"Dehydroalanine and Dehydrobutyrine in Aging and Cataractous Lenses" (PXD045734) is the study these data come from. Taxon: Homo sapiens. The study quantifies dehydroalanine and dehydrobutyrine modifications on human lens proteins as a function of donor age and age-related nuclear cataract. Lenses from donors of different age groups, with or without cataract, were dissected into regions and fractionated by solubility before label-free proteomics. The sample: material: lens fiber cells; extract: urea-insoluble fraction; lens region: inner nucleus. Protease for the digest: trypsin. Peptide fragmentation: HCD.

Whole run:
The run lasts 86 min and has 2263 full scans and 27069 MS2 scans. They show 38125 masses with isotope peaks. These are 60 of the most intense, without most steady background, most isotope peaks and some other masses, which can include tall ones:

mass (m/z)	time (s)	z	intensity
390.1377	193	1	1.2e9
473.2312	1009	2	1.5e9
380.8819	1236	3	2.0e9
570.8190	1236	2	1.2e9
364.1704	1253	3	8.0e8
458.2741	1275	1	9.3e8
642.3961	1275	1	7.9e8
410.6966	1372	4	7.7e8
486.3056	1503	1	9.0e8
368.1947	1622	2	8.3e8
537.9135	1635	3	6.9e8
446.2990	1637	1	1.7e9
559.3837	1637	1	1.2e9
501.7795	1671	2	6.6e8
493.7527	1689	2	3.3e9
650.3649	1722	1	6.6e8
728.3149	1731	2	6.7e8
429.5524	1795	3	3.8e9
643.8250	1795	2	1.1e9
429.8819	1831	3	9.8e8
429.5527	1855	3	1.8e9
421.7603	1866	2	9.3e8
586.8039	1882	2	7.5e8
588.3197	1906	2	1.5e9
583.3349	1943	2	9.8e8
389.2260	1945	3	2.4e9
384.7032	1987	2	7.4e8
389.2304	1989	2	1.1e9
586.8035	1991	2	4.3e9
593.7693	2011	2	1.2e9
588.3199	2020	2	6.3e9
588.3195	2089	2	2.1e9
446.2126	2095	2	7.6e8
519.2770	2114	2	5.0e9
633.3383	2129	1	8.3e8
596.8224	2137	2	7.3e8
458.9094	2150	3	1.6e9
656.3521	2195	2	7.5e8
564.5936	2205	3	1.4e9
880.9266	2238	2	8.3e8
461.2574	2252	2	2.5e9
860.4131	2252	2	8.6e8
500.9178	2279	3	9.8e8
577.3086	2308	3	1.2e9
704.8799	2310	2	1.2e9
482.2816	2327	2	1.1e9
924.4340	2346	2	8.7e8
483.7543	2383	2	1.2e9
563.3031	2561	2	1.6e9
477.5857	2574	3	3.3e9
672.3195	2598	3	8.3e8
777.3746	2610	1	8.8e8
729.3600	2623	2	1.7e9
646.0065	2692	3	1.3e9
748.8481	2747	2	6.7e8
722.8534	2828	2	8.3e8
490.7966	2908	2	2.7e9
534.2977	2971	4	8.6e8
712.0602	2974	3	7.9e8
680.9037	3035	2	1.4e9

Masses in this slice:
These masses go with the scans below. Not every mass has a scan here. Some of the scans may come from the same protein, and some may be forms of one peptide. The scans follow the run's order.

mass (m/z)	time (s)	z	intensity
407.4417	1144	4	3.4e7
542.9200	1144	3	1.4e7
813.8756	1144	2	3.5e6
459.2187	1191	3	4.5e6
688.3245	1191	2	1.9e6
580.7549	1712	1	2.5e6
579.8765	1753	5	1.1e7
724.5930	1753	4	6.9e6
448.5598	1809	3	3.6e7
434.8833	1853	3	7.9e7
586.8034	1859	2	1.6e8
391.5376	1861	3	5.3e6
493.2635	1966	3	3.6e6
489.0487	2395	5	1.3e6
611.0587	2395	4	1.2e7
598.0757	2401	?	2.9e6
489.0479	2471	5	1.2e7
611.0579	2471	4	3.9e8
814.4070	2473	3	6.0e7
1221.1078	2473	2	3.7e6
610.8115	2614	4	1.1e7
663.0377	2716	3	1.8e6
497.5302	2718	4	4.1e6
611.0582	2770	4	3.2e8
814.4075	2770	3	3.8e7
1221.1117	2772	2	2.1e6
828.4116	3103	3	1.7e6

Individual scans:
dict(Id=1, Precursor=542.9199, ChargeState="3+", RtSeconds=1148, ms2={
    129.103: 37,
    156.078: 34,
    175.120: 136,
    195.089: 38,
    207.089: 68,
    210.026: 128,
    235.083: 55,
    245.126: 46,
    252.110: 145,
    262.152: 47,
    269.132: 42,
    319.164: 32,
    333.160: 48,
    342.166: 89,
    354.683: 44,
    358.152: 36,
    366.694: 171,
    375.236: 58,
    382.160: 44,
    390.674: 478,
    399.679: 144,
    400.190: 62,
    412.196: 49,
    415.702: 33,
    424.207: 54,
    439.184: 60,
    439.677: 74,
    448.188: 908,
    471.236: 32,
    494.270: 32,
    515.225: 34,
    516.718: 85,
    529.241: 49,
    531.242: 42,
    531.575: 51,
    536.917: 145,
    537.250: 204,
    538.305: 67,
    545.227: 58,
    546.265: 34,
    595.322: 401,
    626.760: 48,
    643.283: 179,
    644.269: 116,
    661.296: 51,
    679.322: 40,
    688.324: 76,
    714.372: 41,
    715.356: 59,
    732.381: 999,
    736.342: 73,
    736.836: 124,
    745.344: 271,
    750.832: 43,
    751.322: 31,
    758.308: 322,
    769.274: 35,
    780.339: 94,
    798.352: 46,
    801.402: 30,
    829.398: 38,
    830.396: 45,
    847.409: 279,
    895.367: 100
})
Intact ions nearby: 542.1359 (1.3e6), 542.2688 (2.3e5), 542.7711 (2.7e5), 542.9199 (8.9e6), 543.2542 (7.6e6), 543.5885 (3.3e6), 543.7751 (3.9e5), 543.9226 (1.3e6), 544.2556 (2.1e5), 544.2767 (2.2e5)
Candidate peptides:
1) HNERQDDHGYISR [0.99]
From: Alpha-crystallin A chain (CRYAA, P02489)
Peak assignments:
175.120	y1
262.152	y2
375.236	y3
538.305	y4
595.322	y5
732.381	y6
366.694	y6^2+
847.409	y7
424.207	y7^2+
688.324	y11^2+
745.344	y12^2+
252.110	b2
537.250	b4
269.132	b4^2+
333.160	b5^2+
780.339	b6
390.674	b6^2+
895.367	b7
448.188	b7^2+
516.718	b8^2+
545.227	b9^2+
626.760	b10^2+
245.126	y2-NH3
714.372	y6-H2O
715.356	y6-NH3
829.398	y7-H2O
679.322	y11-H2O^2+
736.342	y12-H2O^2+
736.836	y12-NH3^2+
235.083	b2-NH3
382.160	b6-NH3^2+
439.184	b7-H2O^2+
439.677	b7-NH3^2+
536.917	precursor-H2O^3+
195.089	int HG
358.152	int HGY
471.236	int HGYI
515.225	int RQDD
529.241	int ERQD

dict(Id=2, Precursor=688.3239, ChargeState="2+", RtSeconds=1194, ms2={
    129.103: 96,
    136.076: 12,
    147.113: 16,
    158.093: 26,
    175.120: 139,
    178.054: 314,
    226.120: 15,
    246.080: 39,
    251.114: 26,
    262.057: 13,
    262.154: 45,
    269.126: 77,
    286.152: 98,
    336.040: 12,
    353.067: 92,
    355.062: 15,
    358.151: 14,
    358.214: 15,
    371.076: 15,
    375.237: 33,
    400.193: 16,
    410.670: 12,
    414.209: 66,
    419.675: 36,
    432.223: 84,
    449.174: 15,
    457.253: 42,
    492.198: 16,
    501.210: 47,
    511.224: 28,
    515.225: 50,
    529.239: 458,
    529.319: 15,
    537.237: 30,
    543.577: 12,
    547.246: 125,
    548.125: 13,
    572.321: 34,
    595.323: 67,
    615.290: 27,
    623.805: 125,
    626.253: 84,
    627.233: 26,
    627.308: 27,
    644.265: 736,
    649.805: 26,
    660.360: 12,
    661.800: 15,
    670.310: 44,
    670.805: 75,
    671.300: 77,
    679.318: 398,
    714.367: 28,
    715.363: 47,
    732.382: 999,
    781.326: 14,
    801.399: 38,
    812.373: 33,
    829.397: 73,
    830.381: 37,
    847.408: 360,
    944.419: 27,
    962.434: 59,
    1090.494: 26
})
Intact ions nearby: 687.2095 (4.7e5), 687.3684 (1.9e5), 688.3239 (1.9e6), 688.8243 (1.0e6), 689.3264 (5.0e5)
Relative to scan 1, the neutral mass is about 251.10 Da lighter. Recurring here: scan 1's y1, y2, y3, y5, y6 and y7. Moved by the same mass, divided by the ion's charge: scan 1's b4 to 286.152 (b2 here), b6 to 529.239 (b4 here), b7 to 644.265 (b5 here), b9^2+ to 419.675 (b7^2+ here), b10^2+ to 501.210 (b8^2+ here).
Candidate peptides:
1) ERQDDHGYISR [0.99]
From: Alpha-crystallin A chain (CRYAA, P02489)
Peak assignments:
175.120	y1
262.154	y2
375.237	y3
595.323	y5
732.382	y6
847.408	y7
962.434	y8
1090.494	y9
623.805	y10^2+
286.152	b2
414.209	b3
529.239	b4
644.265	b5
781.326	b6
419.675	b7^2+
501.210	b8^2+
158.093	y1-NH3
358.214	y3-NH3
714.367	y6-H2O
715.363	y6-NH3
829.397	y7-H2O
830.381	y7-NH3
944.419	y8-H2O
537.237	y9-NH3^2+
615.290	y10-NH3^2+
269.126	b2-NH3
511.224	b4-H2O
626.253	b5-H2O
627.233	b5-NH3
410.670	b7-H2O^2+
492.198	b8-H2O^2+
679.318	precursor-H2O^2+
358.151	int HGY
400.193	int RQD
515.225	int RQDD
136.076	immonium Y

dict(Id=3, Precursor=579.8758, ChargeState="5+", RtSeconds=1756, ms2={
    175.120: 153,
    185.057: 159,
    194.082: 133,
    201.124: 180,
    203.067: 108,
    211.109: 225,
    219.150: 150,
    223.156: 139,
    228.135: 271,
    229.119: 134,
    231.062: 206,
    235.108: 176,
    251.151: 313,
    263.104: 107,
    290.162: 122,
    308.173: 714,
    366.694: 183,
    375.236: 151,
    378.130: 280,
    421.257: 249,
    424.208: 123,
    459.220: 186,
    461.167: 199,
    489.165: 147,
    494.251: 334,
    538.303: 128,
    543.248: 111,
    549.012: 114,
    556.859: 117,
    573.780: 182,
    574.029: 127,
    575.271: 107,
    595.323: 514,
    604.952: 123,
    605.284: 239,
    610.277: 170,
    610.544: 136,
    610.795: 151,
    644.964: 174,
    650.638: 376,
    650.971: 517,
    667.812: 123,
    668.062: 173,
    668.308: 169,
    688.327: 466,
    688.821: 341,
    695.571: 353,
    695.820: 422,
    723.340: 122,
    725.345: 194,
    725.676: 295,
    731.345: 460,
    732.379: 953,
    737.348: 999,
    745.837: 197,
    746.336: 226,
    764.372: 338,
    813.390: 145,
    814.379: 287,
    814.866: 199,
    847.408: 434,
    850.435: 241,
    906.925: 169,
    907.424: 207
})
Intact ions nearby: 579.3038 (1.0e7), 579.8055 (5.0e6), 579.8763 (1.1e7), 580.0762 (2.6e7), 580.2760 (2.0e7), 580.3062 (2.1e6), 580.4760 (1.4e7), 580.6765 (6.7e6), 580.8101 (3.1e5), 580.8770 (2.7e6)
Against scan 1, the neutral mass is about 1268.60 Da heavier. Shared peaks include that scan's y3, y4, y5, y6, y6^2+, y7, y7^2+ and y11^2+.
Candidate peptides:
1) VQDDFVEIHGKHN[Deamidated]ERQDDHGYISR [0.85]
2) VQDDFVEIHGKHNERQ[Deamidated]DDHGYISR [0.15]
The site of the modification is ambiguous.
From: Alpha-crystallin A chain (CRYAA, P02489)
Peak assignments for the leading candidate:
175.120	y1
375.236	y3
538.303	y4
595.323	y5
732.379	y6
366.694	y6^2+
847.408	y7
424.208	y7^2+
688.327	y11^2+
459.220	y11^3+
745.837	y12^2+
543.248	y13^3+
906.925	y15^2+
604.952	y15^3+
650.638	y16^3+
731.345	y18^3+
764.372	y19^3+
813.390	y20^3+
228.135	b2
211.109	b2-NH3
308.173	int IHG
378.130	int DDF
605.284	y15^3+ 13C
650.971	y16^3+ 13C
746.336	y12^2+ 13C
907.424	y15^2+ 13C

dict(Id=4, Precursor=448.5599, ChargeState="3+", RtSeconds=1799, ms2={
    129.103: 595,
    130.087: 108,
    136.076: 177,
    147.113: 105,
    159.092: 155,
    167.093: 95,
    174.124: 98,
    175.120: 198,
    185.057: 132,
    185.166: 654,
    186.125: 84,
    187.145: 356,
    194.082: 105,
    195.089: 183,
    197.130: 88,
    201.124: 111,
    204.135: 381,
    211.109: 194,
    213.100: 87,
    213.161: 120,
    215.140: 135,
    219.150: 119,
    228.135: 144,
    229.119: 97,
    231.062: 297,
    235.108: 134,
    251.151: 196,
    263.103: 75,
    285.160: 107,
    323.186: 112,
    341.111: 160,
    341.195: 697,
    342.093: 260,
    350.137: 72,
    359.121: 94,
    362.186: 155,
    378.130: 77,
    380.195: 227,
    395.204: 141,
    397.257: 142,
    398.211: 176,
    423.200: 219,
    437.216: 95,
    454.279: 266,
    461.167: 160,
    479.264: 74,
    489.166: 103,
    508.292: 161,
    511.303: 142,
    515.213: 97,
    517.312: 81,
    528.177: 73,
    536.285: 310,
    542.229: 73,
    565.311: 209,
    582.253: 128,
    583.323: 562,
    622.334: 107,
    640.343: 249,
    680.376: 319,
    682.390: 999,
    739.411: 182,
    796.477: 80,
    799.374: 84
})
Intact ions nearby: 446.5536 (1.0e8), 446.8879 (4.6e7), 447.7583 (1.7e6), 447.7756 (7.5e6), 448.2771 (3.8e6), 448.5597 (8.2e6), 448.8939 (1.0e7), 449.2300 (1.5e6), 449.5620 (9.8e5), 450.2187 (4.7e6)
Candidate peptides:
1) [Carbamidomethyl]-VQDDFVEIHGK [0.45]
2) VQD[Carbamidomethyl]DFVEIHGK [0.15]
3) VQDD[Carbamidomethyl]FVEIHGK [0.15]
The site of the modification is ambiguous.
From: Alpha-crystallin A chain (CRYAA, P02489), if the peptide is right
Peak assignments for the leading candidate:
147.113	y1
204.135	y2
341.195	y3
454.279	y4
583.323	y5
682.390	y6
285.160	b2
515.213	b4
130.087	y1-NH3
186.125	y2-H2O
323.186	y3-H2O
565.311	y5-H2O
129.103	a1
359.121	int QDD
362.186	int EIH-H2O
378.130	int DDF
380.195	int EIH
437.216	int EIHG
479.264	int VEIH

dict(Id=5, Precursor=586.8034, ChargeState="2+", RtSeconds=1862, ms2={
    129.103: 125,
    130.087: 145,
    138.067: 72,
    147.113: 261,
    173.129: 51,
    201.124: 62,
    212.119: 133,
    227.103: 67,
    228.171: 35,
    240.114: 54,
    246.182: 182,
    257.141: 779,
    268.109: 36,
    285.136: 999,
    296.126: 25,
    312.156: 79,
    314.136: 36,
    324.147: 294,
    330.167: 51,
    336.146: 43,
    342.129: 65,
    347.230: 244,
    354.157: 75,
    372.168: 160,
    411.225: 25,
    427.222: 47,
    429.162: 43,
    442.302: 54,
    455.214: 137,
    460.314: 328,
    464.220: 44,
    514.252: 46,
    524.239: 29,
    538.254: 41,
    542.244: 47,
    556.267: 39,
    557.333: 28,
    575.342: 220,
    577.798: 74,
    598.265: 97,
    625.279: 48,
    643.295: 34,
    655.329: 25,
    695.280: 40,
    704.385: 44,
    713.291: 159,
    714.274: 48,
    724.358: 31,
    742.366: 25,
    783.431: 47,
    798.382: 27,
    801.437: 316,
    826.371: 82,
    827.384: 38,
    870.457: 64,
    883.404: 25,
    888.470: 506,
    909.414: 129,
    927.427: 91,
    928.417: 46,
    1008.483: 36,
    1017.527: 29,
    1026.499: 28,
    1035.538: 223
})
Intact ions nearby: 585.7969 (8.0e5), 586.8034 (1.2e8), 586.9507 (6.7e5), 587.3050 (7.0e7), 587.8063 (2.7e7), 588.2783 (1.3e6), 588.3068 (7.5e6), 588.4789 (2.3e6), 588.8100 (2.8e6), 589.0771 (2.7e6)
Candidate peptides:
1) HFSPEDLTVK [0.99]
From: Alpha-crystallin A chain (CRYAA, P02489)
Peak assignments:
147.113	y1
246.182	y2
347.230	y3
460.314	y4
575.342	y5
704.385	y6
801.437	y7
888.470	y8
1035.538	y9
285.136	b2
372.168	b3
598.265	b5
713.291	b6
826.371	b7
927.427	b8
464.220	b8^2+
1026.499	b9
129.103	y1-H2O
130.087	y1-NH3
228.171	y2-H2O
442.302	y4-H2O
557.333	y5-H2O
783.431	y7-H2O
870.457	y8-H2O
1017.527	y9-H2O
354.157	b3-H2O
695.280	b6-H2O
909.414	b8-H2O
455.214	b8-H2O^2+
1008.483	b9-H2O
257.141	a2
798.382	a7
577.798	precursor-H2O^2+
173.129	int TV-CO
201.124	int TV
227.103	int PE
296.126	int SPE-H2O
312.156	int DLT-H2O
314.136	int SPE
330.167	int DLT
342.129	int PED
429.162	int SPED
556.267	int PEDLT
655.329	int PEDLTV

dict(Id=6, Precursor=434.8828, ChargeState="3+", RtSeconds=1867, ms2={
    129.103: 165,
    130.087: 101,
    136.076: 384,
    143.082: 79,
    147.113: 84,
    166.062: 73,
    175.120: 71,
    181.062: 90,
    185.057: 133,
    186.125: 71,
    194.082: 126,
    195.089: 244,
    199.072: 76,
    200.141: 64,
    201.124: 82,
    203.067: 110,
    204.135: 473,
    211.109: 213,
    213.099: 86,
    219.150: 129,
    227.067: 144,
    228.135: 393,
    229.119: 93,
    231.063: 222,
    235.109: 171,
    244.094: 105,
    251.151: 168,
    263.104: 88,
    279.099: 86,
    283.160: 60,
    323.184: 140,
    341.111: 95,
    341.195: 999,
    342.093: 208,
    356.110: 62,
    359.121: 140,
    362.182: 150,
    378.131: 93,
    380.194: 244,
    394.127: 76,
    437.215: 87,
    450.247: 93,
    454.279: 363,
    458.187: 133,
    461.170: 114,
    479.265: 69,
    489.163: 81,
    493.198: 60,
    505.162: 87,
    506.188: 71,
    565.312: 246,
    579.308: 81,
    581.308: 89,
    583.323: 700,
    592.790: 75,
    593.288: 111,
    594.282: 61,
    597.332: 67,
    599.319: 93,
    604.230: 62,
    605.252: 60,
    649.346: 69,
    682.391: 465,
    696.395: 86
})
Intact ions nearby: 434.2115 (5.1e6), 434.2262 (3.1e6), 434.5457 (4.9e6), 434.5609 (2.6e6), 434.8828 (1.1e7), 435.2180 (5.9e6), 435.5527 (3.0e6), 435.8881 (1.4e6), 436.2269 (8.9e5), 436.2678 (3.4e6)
Candidate peptides: no peptide assigned

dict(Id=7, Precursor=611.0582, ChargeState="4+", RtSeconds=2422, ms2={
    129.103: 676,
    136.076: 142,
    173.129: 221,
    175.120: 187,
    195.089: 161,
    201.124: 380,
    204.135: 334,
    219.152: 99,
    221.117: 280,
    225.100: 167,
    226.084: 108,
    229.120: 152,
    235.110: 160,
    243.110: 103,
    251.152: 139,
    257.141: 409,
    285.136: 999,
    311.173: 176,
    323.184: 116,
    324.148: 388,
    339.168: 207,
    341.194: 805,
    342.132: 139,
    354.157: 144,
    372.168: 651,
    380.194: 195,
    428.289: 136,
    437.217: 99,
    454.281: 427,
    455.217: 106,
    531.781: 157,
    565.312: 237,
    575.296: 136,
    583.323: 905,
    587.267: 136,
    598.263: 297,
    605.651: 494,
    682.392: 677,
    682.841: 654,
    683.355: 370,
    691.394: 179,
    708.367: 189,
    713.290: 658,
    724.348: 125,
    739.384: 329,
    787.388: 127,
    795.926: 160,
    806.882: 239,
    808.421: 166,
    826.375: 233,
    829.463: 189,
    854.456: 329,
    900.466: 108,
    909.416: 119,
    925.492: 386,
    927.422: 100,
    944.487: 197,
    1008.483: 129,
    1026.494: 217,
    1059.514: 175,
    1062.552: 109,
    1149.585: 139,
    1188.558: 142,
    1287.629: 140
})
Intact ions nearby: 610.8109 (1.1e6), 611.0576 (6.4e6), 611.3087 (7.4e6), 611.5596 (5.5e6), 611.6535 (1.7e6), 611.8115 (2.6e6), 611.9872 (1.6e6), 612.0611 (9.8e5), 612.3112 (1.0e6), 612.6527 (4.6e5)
Against scan 5, the neutral mass is about 1268.61 Da heavier. Shared peaks include that scan's b2, b3, b5, b6, b7, b8 and b9.
Candidate peptides:
1) HFSPEDLTVKVQ[Deamidated]DDFVEIHGK [0.99]
From: Alpha-crystallin A chain (CRYAA, P02489)
Peak assignments:
204.135	y2
341.194	y3
454.281	y4
583.323	y5
682.392	y6
829.463	y7
944.487	y8
1059.514	y9
1188.558	y10
1287.629	y11
708.367	y12^2+
808.421	y14^2+
285.136	b2
372.168	b3
598.263	b5
713.290	b6
826.375	b7
927.422	b8
1026.494	b9
806.882	b14^2+
129.103	y1-H2O
323.184	y3-H2O
565.312	y5-H2O
354.157	b3-H2O
909.416	b8-H2O
1008.483	b9-H2O
682.841	b12-H2O^2+
257.141	a2
173.129	int TV-CO
195.089	int HG
201.124	int TV
229.120	int DL
235.110	int FS
251.152	int IH
342.132	int PED
380.194	int EIH
428.289	int TVKV
437.217	int EIHG
455.217	int PEDL

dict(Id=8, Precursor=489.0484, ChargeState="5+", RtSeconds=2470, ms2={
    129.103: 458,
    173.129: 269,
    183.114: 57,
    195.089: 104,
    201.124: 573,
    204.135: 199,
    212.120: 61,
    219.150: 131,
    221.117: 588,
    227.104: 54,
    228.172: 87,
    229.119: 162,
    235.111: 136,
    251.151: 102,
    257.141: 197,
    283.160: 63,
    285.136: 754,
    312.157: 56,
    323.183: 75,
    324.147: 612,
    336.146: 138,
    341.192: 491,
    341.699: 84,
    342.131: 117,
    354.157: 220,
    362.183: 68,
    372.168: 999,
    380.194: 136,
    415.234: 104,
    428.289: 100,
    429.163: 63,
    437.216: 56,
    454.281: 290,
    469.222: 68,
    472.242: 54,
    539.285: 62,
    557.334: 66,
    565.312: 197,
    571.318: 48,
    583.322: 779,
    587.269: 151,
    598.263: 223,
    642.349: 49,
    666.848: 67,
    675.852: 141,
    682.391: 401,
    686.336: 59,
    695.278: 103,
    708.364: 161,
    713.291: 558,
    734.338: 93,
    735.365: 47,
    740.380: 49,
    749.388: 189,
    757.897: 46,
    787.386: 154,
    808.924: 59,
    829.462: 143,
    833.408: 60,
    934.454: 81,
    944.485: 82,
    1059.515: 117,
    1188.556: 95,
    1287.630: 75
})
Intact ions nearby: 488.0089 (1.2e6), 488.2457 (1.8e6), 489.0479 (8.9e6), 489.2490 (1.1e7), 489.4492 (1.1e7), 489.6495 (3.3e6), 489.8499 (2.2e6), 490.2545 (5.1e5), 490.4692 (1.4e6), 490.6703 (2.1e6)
Same neutral mass as scan 7, at another charge. Shared peaks include that scan's y5, y6, y7, y8, y9, y10, y11 and y12^2+.
Candidate peptides:
1) HFSPEDLTVKVQ[Deamidated]DDFVEIHGK [0.99]
From: Alpha-crystallin A chain (CRYAA, P02489)
Peak assignments:
204.135	y2
341.192	y3
454.281	y4
583.322	y5
682.391	y6
341.699	y6^2+
829.462	y7
415.234	y7^2+
944.485	y8
1059.515	y9
1188.556	y10
1287.630	y11
708.364	y12^2+
757.897	y13^2+
539.285	y14^3+
285.136	b2
372.168	b3
469.222	b4
598.263	b5
713.291	b6
129.103	y1-H2O
323.183	y3-H2O
565.312	y5-H2O
283.160	y5-H2O^2+
749.388	y13-NH3^2+
354.157	b3-H2O
695.278	b6-H2O
257.141	a2
173.129	int TV-CO
183.114	int TV-H2O
195.089	int HG
201.124	int TV
227.104	int PE
228.172	int VK
229.119	int DL
235.111	int FS
251.151	int IH
342.131	int PED
362.183	int EIH-H2O
380.194	int EIH
428.289	int TVKV
429.163	int SPED
437.216	int EIHG
472.242	int KVQ[Deamidated]D

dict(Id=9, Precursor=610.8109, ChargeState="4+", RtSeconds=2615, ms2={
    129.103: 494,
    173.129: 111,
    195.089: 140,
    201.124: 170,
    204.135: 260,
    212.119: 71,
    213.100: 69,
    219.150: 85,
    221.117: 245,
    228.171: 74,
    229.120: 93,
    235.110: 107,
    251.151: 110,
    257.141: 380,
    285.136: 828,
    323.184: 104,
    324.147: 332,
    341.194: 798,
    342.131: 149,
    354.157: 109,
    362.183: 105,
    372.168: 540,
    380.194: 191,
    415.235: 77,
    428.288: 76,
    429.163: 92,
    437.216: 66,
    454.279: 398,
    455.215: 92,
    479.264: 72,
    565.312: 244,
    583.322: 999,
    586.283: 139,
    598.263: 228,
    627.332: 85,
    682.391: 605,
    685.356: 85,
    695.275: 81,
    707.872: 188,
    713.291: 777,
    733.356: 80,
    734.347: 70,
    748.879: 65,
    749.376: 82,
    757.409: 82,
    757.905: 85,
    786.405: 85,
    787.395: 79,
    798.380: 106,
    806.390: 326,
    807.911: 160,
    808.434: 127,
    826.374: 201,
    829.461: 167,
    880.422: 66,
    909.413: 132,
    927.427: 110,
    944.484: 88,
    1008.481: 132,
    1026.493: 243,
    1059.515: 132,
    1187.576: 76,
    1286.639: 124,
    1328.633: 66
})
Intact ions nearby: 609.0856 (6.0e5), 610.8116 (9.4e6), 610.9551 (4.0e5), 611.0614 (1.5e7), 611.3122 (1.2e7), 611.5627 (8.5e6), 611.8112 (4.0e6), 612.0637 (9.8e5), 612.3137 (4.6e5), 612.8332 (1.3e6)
Compared with scan 7, this peptide measures about 0.99 Da lighter. Recurring here: that scan's y2, y3, y4, y5, y6, y7, y8 and y9. Moved by the same mass, divided by the ion's charge: that scan's b14^2+ to 806.390, y10 to 1187.576, y11 to 1286.639, y12^2+ to 707.872.
Candidate peptides:
1) HFSPEDLTVKVQDDFVEIHGK [0.99]
From: Alpha-crystallin A chain (CRYAA, P02489)
Peak assignments:
204.135	y2
341.194	y3
454.279	y4
583.322	y5
682.391	y6
829.461	y7
415.235	y7^2+
944.484	y8
1059.515	y9
1187.576	y10
1286.639	y11
707.872	y12^2+
757.409	y13^2+
285.136	b2
372.168	b3
598.263	b5
713.291	b6
826.374	b7
927.427	b8
1026.493	b9
627.332	b11^2+
748.879	b13^2+
806.390	b14^2+
129.103	y1-H2O
323.184	y3-H2O
565.312	y5-H2O
354.157	b3-H2O
695.275	b6-H2O
909.413	b8-H2O
455.215	b8-H2O^2+
1008.481	b9-H2O
257.141	a2
798.380	a7
173.129	int TV-CO
195.089	int HG
201.124	int TV
228.171	int VK
229.120	int DL
235.110	int FS
251.151	int IH
342.131	int PED
362.183	int EIH-H2O
380.194	int EIH
428.288	int TVKV
429.163	int SPED
437.216	int EIHG
479.264	int VEIH
749.376	b13^2+ 13C
757.905	y13^2+ 13C

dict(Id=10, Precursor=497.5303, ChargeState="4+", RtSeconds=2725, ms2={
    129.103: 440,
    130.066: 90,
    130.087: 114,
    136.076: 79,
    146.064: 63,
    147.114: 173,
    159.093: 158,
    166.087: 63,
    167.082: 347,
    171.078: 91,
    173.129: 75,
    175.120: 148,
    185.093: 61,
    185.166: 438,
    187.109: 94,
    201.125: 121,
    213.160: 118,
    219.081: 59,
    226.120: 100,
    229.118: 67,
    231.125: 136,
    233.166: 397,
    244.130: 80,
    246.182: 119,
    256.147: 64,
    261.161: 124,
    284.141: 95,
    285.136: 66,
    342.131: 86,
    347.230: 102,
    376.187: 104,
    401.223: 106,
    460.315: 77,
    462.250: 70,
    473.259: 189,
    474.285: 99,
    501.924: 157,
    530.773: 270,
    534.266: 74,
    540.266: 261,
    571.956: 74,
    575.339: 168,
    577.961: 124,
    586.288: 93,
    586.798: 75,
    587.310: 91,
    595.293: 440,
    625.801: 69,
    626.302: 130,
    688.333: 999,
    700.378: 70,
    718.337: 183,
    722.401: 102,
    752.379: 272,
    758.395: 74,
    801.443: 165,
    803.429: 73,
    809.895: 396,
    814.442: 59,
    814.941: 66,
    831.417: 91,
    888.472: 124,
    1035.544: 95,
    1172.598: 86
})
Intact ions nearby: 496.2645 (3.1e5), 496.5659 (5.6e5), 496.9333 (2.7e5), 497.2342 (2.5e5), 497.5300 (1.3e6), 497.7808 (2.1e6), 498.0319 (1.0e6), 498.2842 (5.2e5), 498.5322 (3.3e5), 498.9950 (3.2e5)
Relative to scan 5, this peptide measures about 814.50 Da heavier. The peaks in common include scan 5's y1, y2, y3, y4, y5, y7, y8 and y9.
Candidate peptides:
1) VIFLDVKHFSPEDLTVK [0.99]
From: Alpha-crystallin A chain (CRYAA, P02489)
Peak assignments:
147.114	y1
246.182	y2
347.230	y3
460.315	y4
575.339	y5
801.443	y7
401.223	y7^2+
888.472	y8
1035.544	y9
1172.598	y10
586.798	y10^2+
700.378	y12^2+
814.442	y14^2+
213.160	b2
129.103	y1-H2O
130.087	y1-NH3
185.166	a2
342.131	int PED
376.187	int FLD
814.941	y14^2+ 13C

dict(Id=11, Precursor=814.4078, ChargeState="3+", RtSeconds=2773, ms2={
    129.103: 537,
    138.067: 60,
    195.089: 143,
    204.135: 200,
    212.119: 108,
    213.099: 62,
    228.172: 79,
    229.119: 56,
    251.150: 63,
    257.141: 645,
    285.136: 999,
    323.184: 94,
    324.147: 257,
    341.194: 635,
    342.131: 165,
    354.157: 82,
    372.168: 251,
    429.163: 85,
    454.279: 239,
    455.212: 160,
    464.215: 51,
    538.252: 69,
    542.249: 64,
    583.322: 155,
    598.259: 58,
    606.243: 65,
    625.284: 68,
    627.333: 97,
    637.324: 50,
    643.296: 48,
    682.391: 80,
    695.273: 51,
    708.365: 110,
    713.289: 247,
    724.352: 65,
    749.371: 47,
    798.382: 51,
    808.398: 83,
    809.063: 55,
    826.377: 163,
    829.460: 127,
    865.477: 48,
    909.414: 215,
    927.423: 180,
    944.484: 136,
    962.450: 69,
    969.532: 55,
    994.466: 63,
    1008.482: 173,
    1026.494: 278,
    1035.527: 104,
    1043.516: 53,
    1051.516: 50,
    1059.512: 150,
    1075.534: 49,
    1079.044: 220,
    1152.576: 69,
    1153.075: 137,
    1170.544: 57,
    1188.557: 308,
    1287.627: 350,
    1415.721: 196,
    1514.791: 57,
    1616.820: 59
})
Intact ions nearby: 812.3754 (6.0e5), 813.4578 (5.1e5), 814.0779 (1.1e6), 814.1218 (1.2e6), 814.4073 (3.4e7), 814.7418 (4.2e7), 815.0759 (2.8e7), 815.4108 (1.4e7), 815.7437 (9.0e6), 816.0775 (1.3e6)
The same neutral mass as scan 7, at another charge, but 6 min later. Recurring here: scan 7's y5, y6, y7, y8, y9, y10, y11 and y12^2+.
Candidate peptides:
1) HFSPEDLTVKVQ[Deamidated]DDFVEIHGK [0.99]
From: Alpha-crystallin A chain (CRYAA, P02489)
Peak assignments:
204.135	y2
341.194	y3
454.279	y4
583.322	y5
682.391	y6
829.460	y7
944.484	y8
1059.512	y9
1188.557	y10
1287.627	y11
1415.721	y12
708.365	y12^2+
1514.791	y13
1035.527	y18^2+
1079.044	y19^2+
1152.576	y20^2+
285.136	b2
372.168	b3
598.259	b5
713.289	b6
826.377	b7
927.423	b8
464.215	b8^2+
1026.494	b9
627.333	b11^2+
749.371	b13^2+
994.466	b17^2+
129.103	y1-H2O
323.184	y3-H2O
1170.544	y10-H2O
354.157	b3-H2O
909.414	b8-H2O
455.212	b8-H2O^2+
1008.482	b9-H2O
257.141	a2
798.382	a7
808.398	precursor-H2O^3+
195.089	int HG
228.172	int VK
229.119	int DL
251.150	int IH
342.131	int PED
429.163	int SPED
1153.075	y20^2+ 13C

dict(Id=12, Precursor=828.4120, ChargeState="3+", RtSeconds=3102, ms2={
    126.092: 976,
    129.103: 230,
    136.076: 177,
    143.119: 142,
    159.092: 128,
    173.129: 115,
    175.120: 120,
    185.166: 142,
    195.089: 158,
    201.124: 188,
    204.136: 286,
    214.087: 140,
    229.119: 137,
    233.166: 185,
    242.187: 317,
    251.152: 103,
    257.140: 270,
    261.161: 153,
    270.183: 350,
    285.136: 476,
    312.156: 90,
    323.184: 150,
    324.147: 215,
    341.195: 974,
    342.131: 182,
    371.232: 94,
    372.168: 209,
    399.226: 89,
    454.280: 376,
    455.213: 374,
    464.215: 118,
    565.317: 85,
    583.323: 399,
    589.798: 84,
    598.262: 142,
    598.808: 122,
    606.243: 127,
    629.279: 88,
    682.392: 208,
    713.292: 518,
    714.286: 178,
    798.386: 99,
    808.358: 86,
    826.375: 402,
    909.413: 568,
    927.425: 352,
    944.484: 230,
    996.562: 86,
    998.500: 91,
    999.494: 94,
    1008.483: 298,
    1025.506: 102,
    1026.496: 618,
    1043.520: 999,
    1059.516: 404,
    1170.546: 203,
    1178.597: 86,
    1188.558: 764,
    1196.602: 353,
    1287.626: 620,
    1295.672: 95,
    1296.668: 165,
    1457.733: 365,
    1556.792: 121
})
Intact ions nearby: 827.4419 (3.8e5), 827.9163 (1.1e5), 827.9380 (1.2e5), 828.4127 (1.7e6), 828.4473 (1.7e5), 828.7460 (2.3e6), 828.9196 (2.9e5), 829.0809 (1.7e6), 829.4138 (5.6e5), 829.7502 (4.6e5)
Relative to scan 9, this peptide measures about 43.00 Da heavier. Recurring here: that scan's b9, y2, y3, y4, y5, y6, y8 and y9.
Candidate peptides:
1) HFSPEDLTVK[Carbamyl]VQDDFVEIHGK [0.85]
From: Alpha-crystallin A chain (CRYAA, P02489)
Peak assignments:
204.136	y2
341.195	y3
454.280	y4
583.323	y5
682.392	y6
944.484	y8
1059.516	y9
1457.733	y12
285.136	b2
372.168	b3
598.262	b5
713.292	b6
826.375	b7
927.425	b8
464.215	b8^2+
1026.496	b9
1296.668	b11
129.103	y1-H2O
323.184	y3-H2O
565.317	y5-H2O
1170.546	y10-NH3
999.494	y17-NH3^2+
808.358	b7-H2O
909.413	b8-H2O
455.213	b8-H2O^2+
1008.483	b9-H2O
257.140	a2
798.386	a7
998.500	a9
173.129	int TV-CO
195.089	int HG
201.124	int TV
229.119	int DL
251.152	int IH
342.131	int PED

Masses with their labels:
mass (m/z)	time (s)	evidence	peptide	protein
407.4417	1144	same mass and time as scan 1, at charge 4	HNERQDDHGYISR	CRYAA
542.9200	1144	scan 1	HNERQDDHGYISR	CRYAA
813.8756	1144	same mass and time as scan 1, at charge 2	HNERQDDHGYISR	CRYAA
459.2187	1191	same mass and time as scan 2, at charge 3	ERQDDHGYISR	CRYAA
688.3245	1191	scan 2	ERQDDHGYISR	CRYAA
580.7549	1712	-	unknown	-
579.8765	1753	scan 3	VQDDFVEIHGKHN[Deamidated]ERQDDHGYISR (site uncertain)	CRYAA
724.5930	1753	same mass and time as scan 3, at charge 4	VQDDFVEIHGKHN[Deamidated]ERQDDHGYISR (site uncertain)	CRYAA
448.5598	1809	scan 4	[Carbamidomethyl]-VQDDFVEIHGK (only a guess)	CRYAA, if the peptide is right
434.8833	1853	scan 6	unknown	-
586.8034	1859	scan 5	HFSPEDLTVK	CRYAA
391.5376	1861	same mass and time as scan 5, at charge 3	HFSPEDLTVK	CRYAA
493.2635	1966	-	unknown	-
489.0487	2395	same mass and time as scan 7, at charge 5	HFSPEDLTVKVQ[Deamidated]DDFVEIHGK	CRYAA
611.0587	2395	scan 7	HFSPEDLTVKVQ[Deamidated]DDFVEIHGK	CRYAA
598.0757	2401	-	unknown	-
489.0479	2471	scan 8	HFSPEDLTVKVQ[Deamidated]DDFVEIHGK	CRYAA
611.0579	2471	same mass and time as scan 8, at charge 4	HFSPEDLTVKVQ[Deamidated]DDFVEIHGK	CRYAA
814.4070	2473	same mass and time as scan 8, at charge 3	HFSPEDLTVKVQ[Deamidated]DDFVEIHGK	CRYAA
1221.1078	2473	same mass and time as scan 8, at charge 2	HFSPEDLTVKVQ[Deamidated]DDFVEIHGK	CRYAA
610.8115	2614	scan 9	HFSPEDLTVKVQDDFVEIHGK	CRYAA
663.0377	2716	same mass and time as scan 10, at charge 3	VIFLDVKHFSPEDLTVK	CRYAA
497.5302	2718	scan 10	VIFLDVKHFSPEDLTVK	CRYAA
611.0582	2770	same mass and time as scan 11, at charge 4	HFSPEDLTVKVQ[Deamidated]DDFVEIHGK	CRYAA
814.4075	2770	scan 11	HFSPEDLTVKVQ[Deamidated]DDFVEIHGK	CRYAA
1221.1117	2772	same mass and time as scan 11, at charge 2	HFSPEDLTVKVQ[Deamidated]DDFVEIHGK	CRYAA
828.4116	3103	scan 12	HFSPEDLTVK[Carbamyl]VQDDFVEIHGK	CRYAA

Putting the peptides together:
- Scans 1, 2, 3, 5, 7, 8, 9, 10, 11 and 12: 6 peptides of Alpha-crystallin A chain (CRYAA, P02489). These scans cover residues 72-112 of its 173 residues. Scan 4 may belong here too.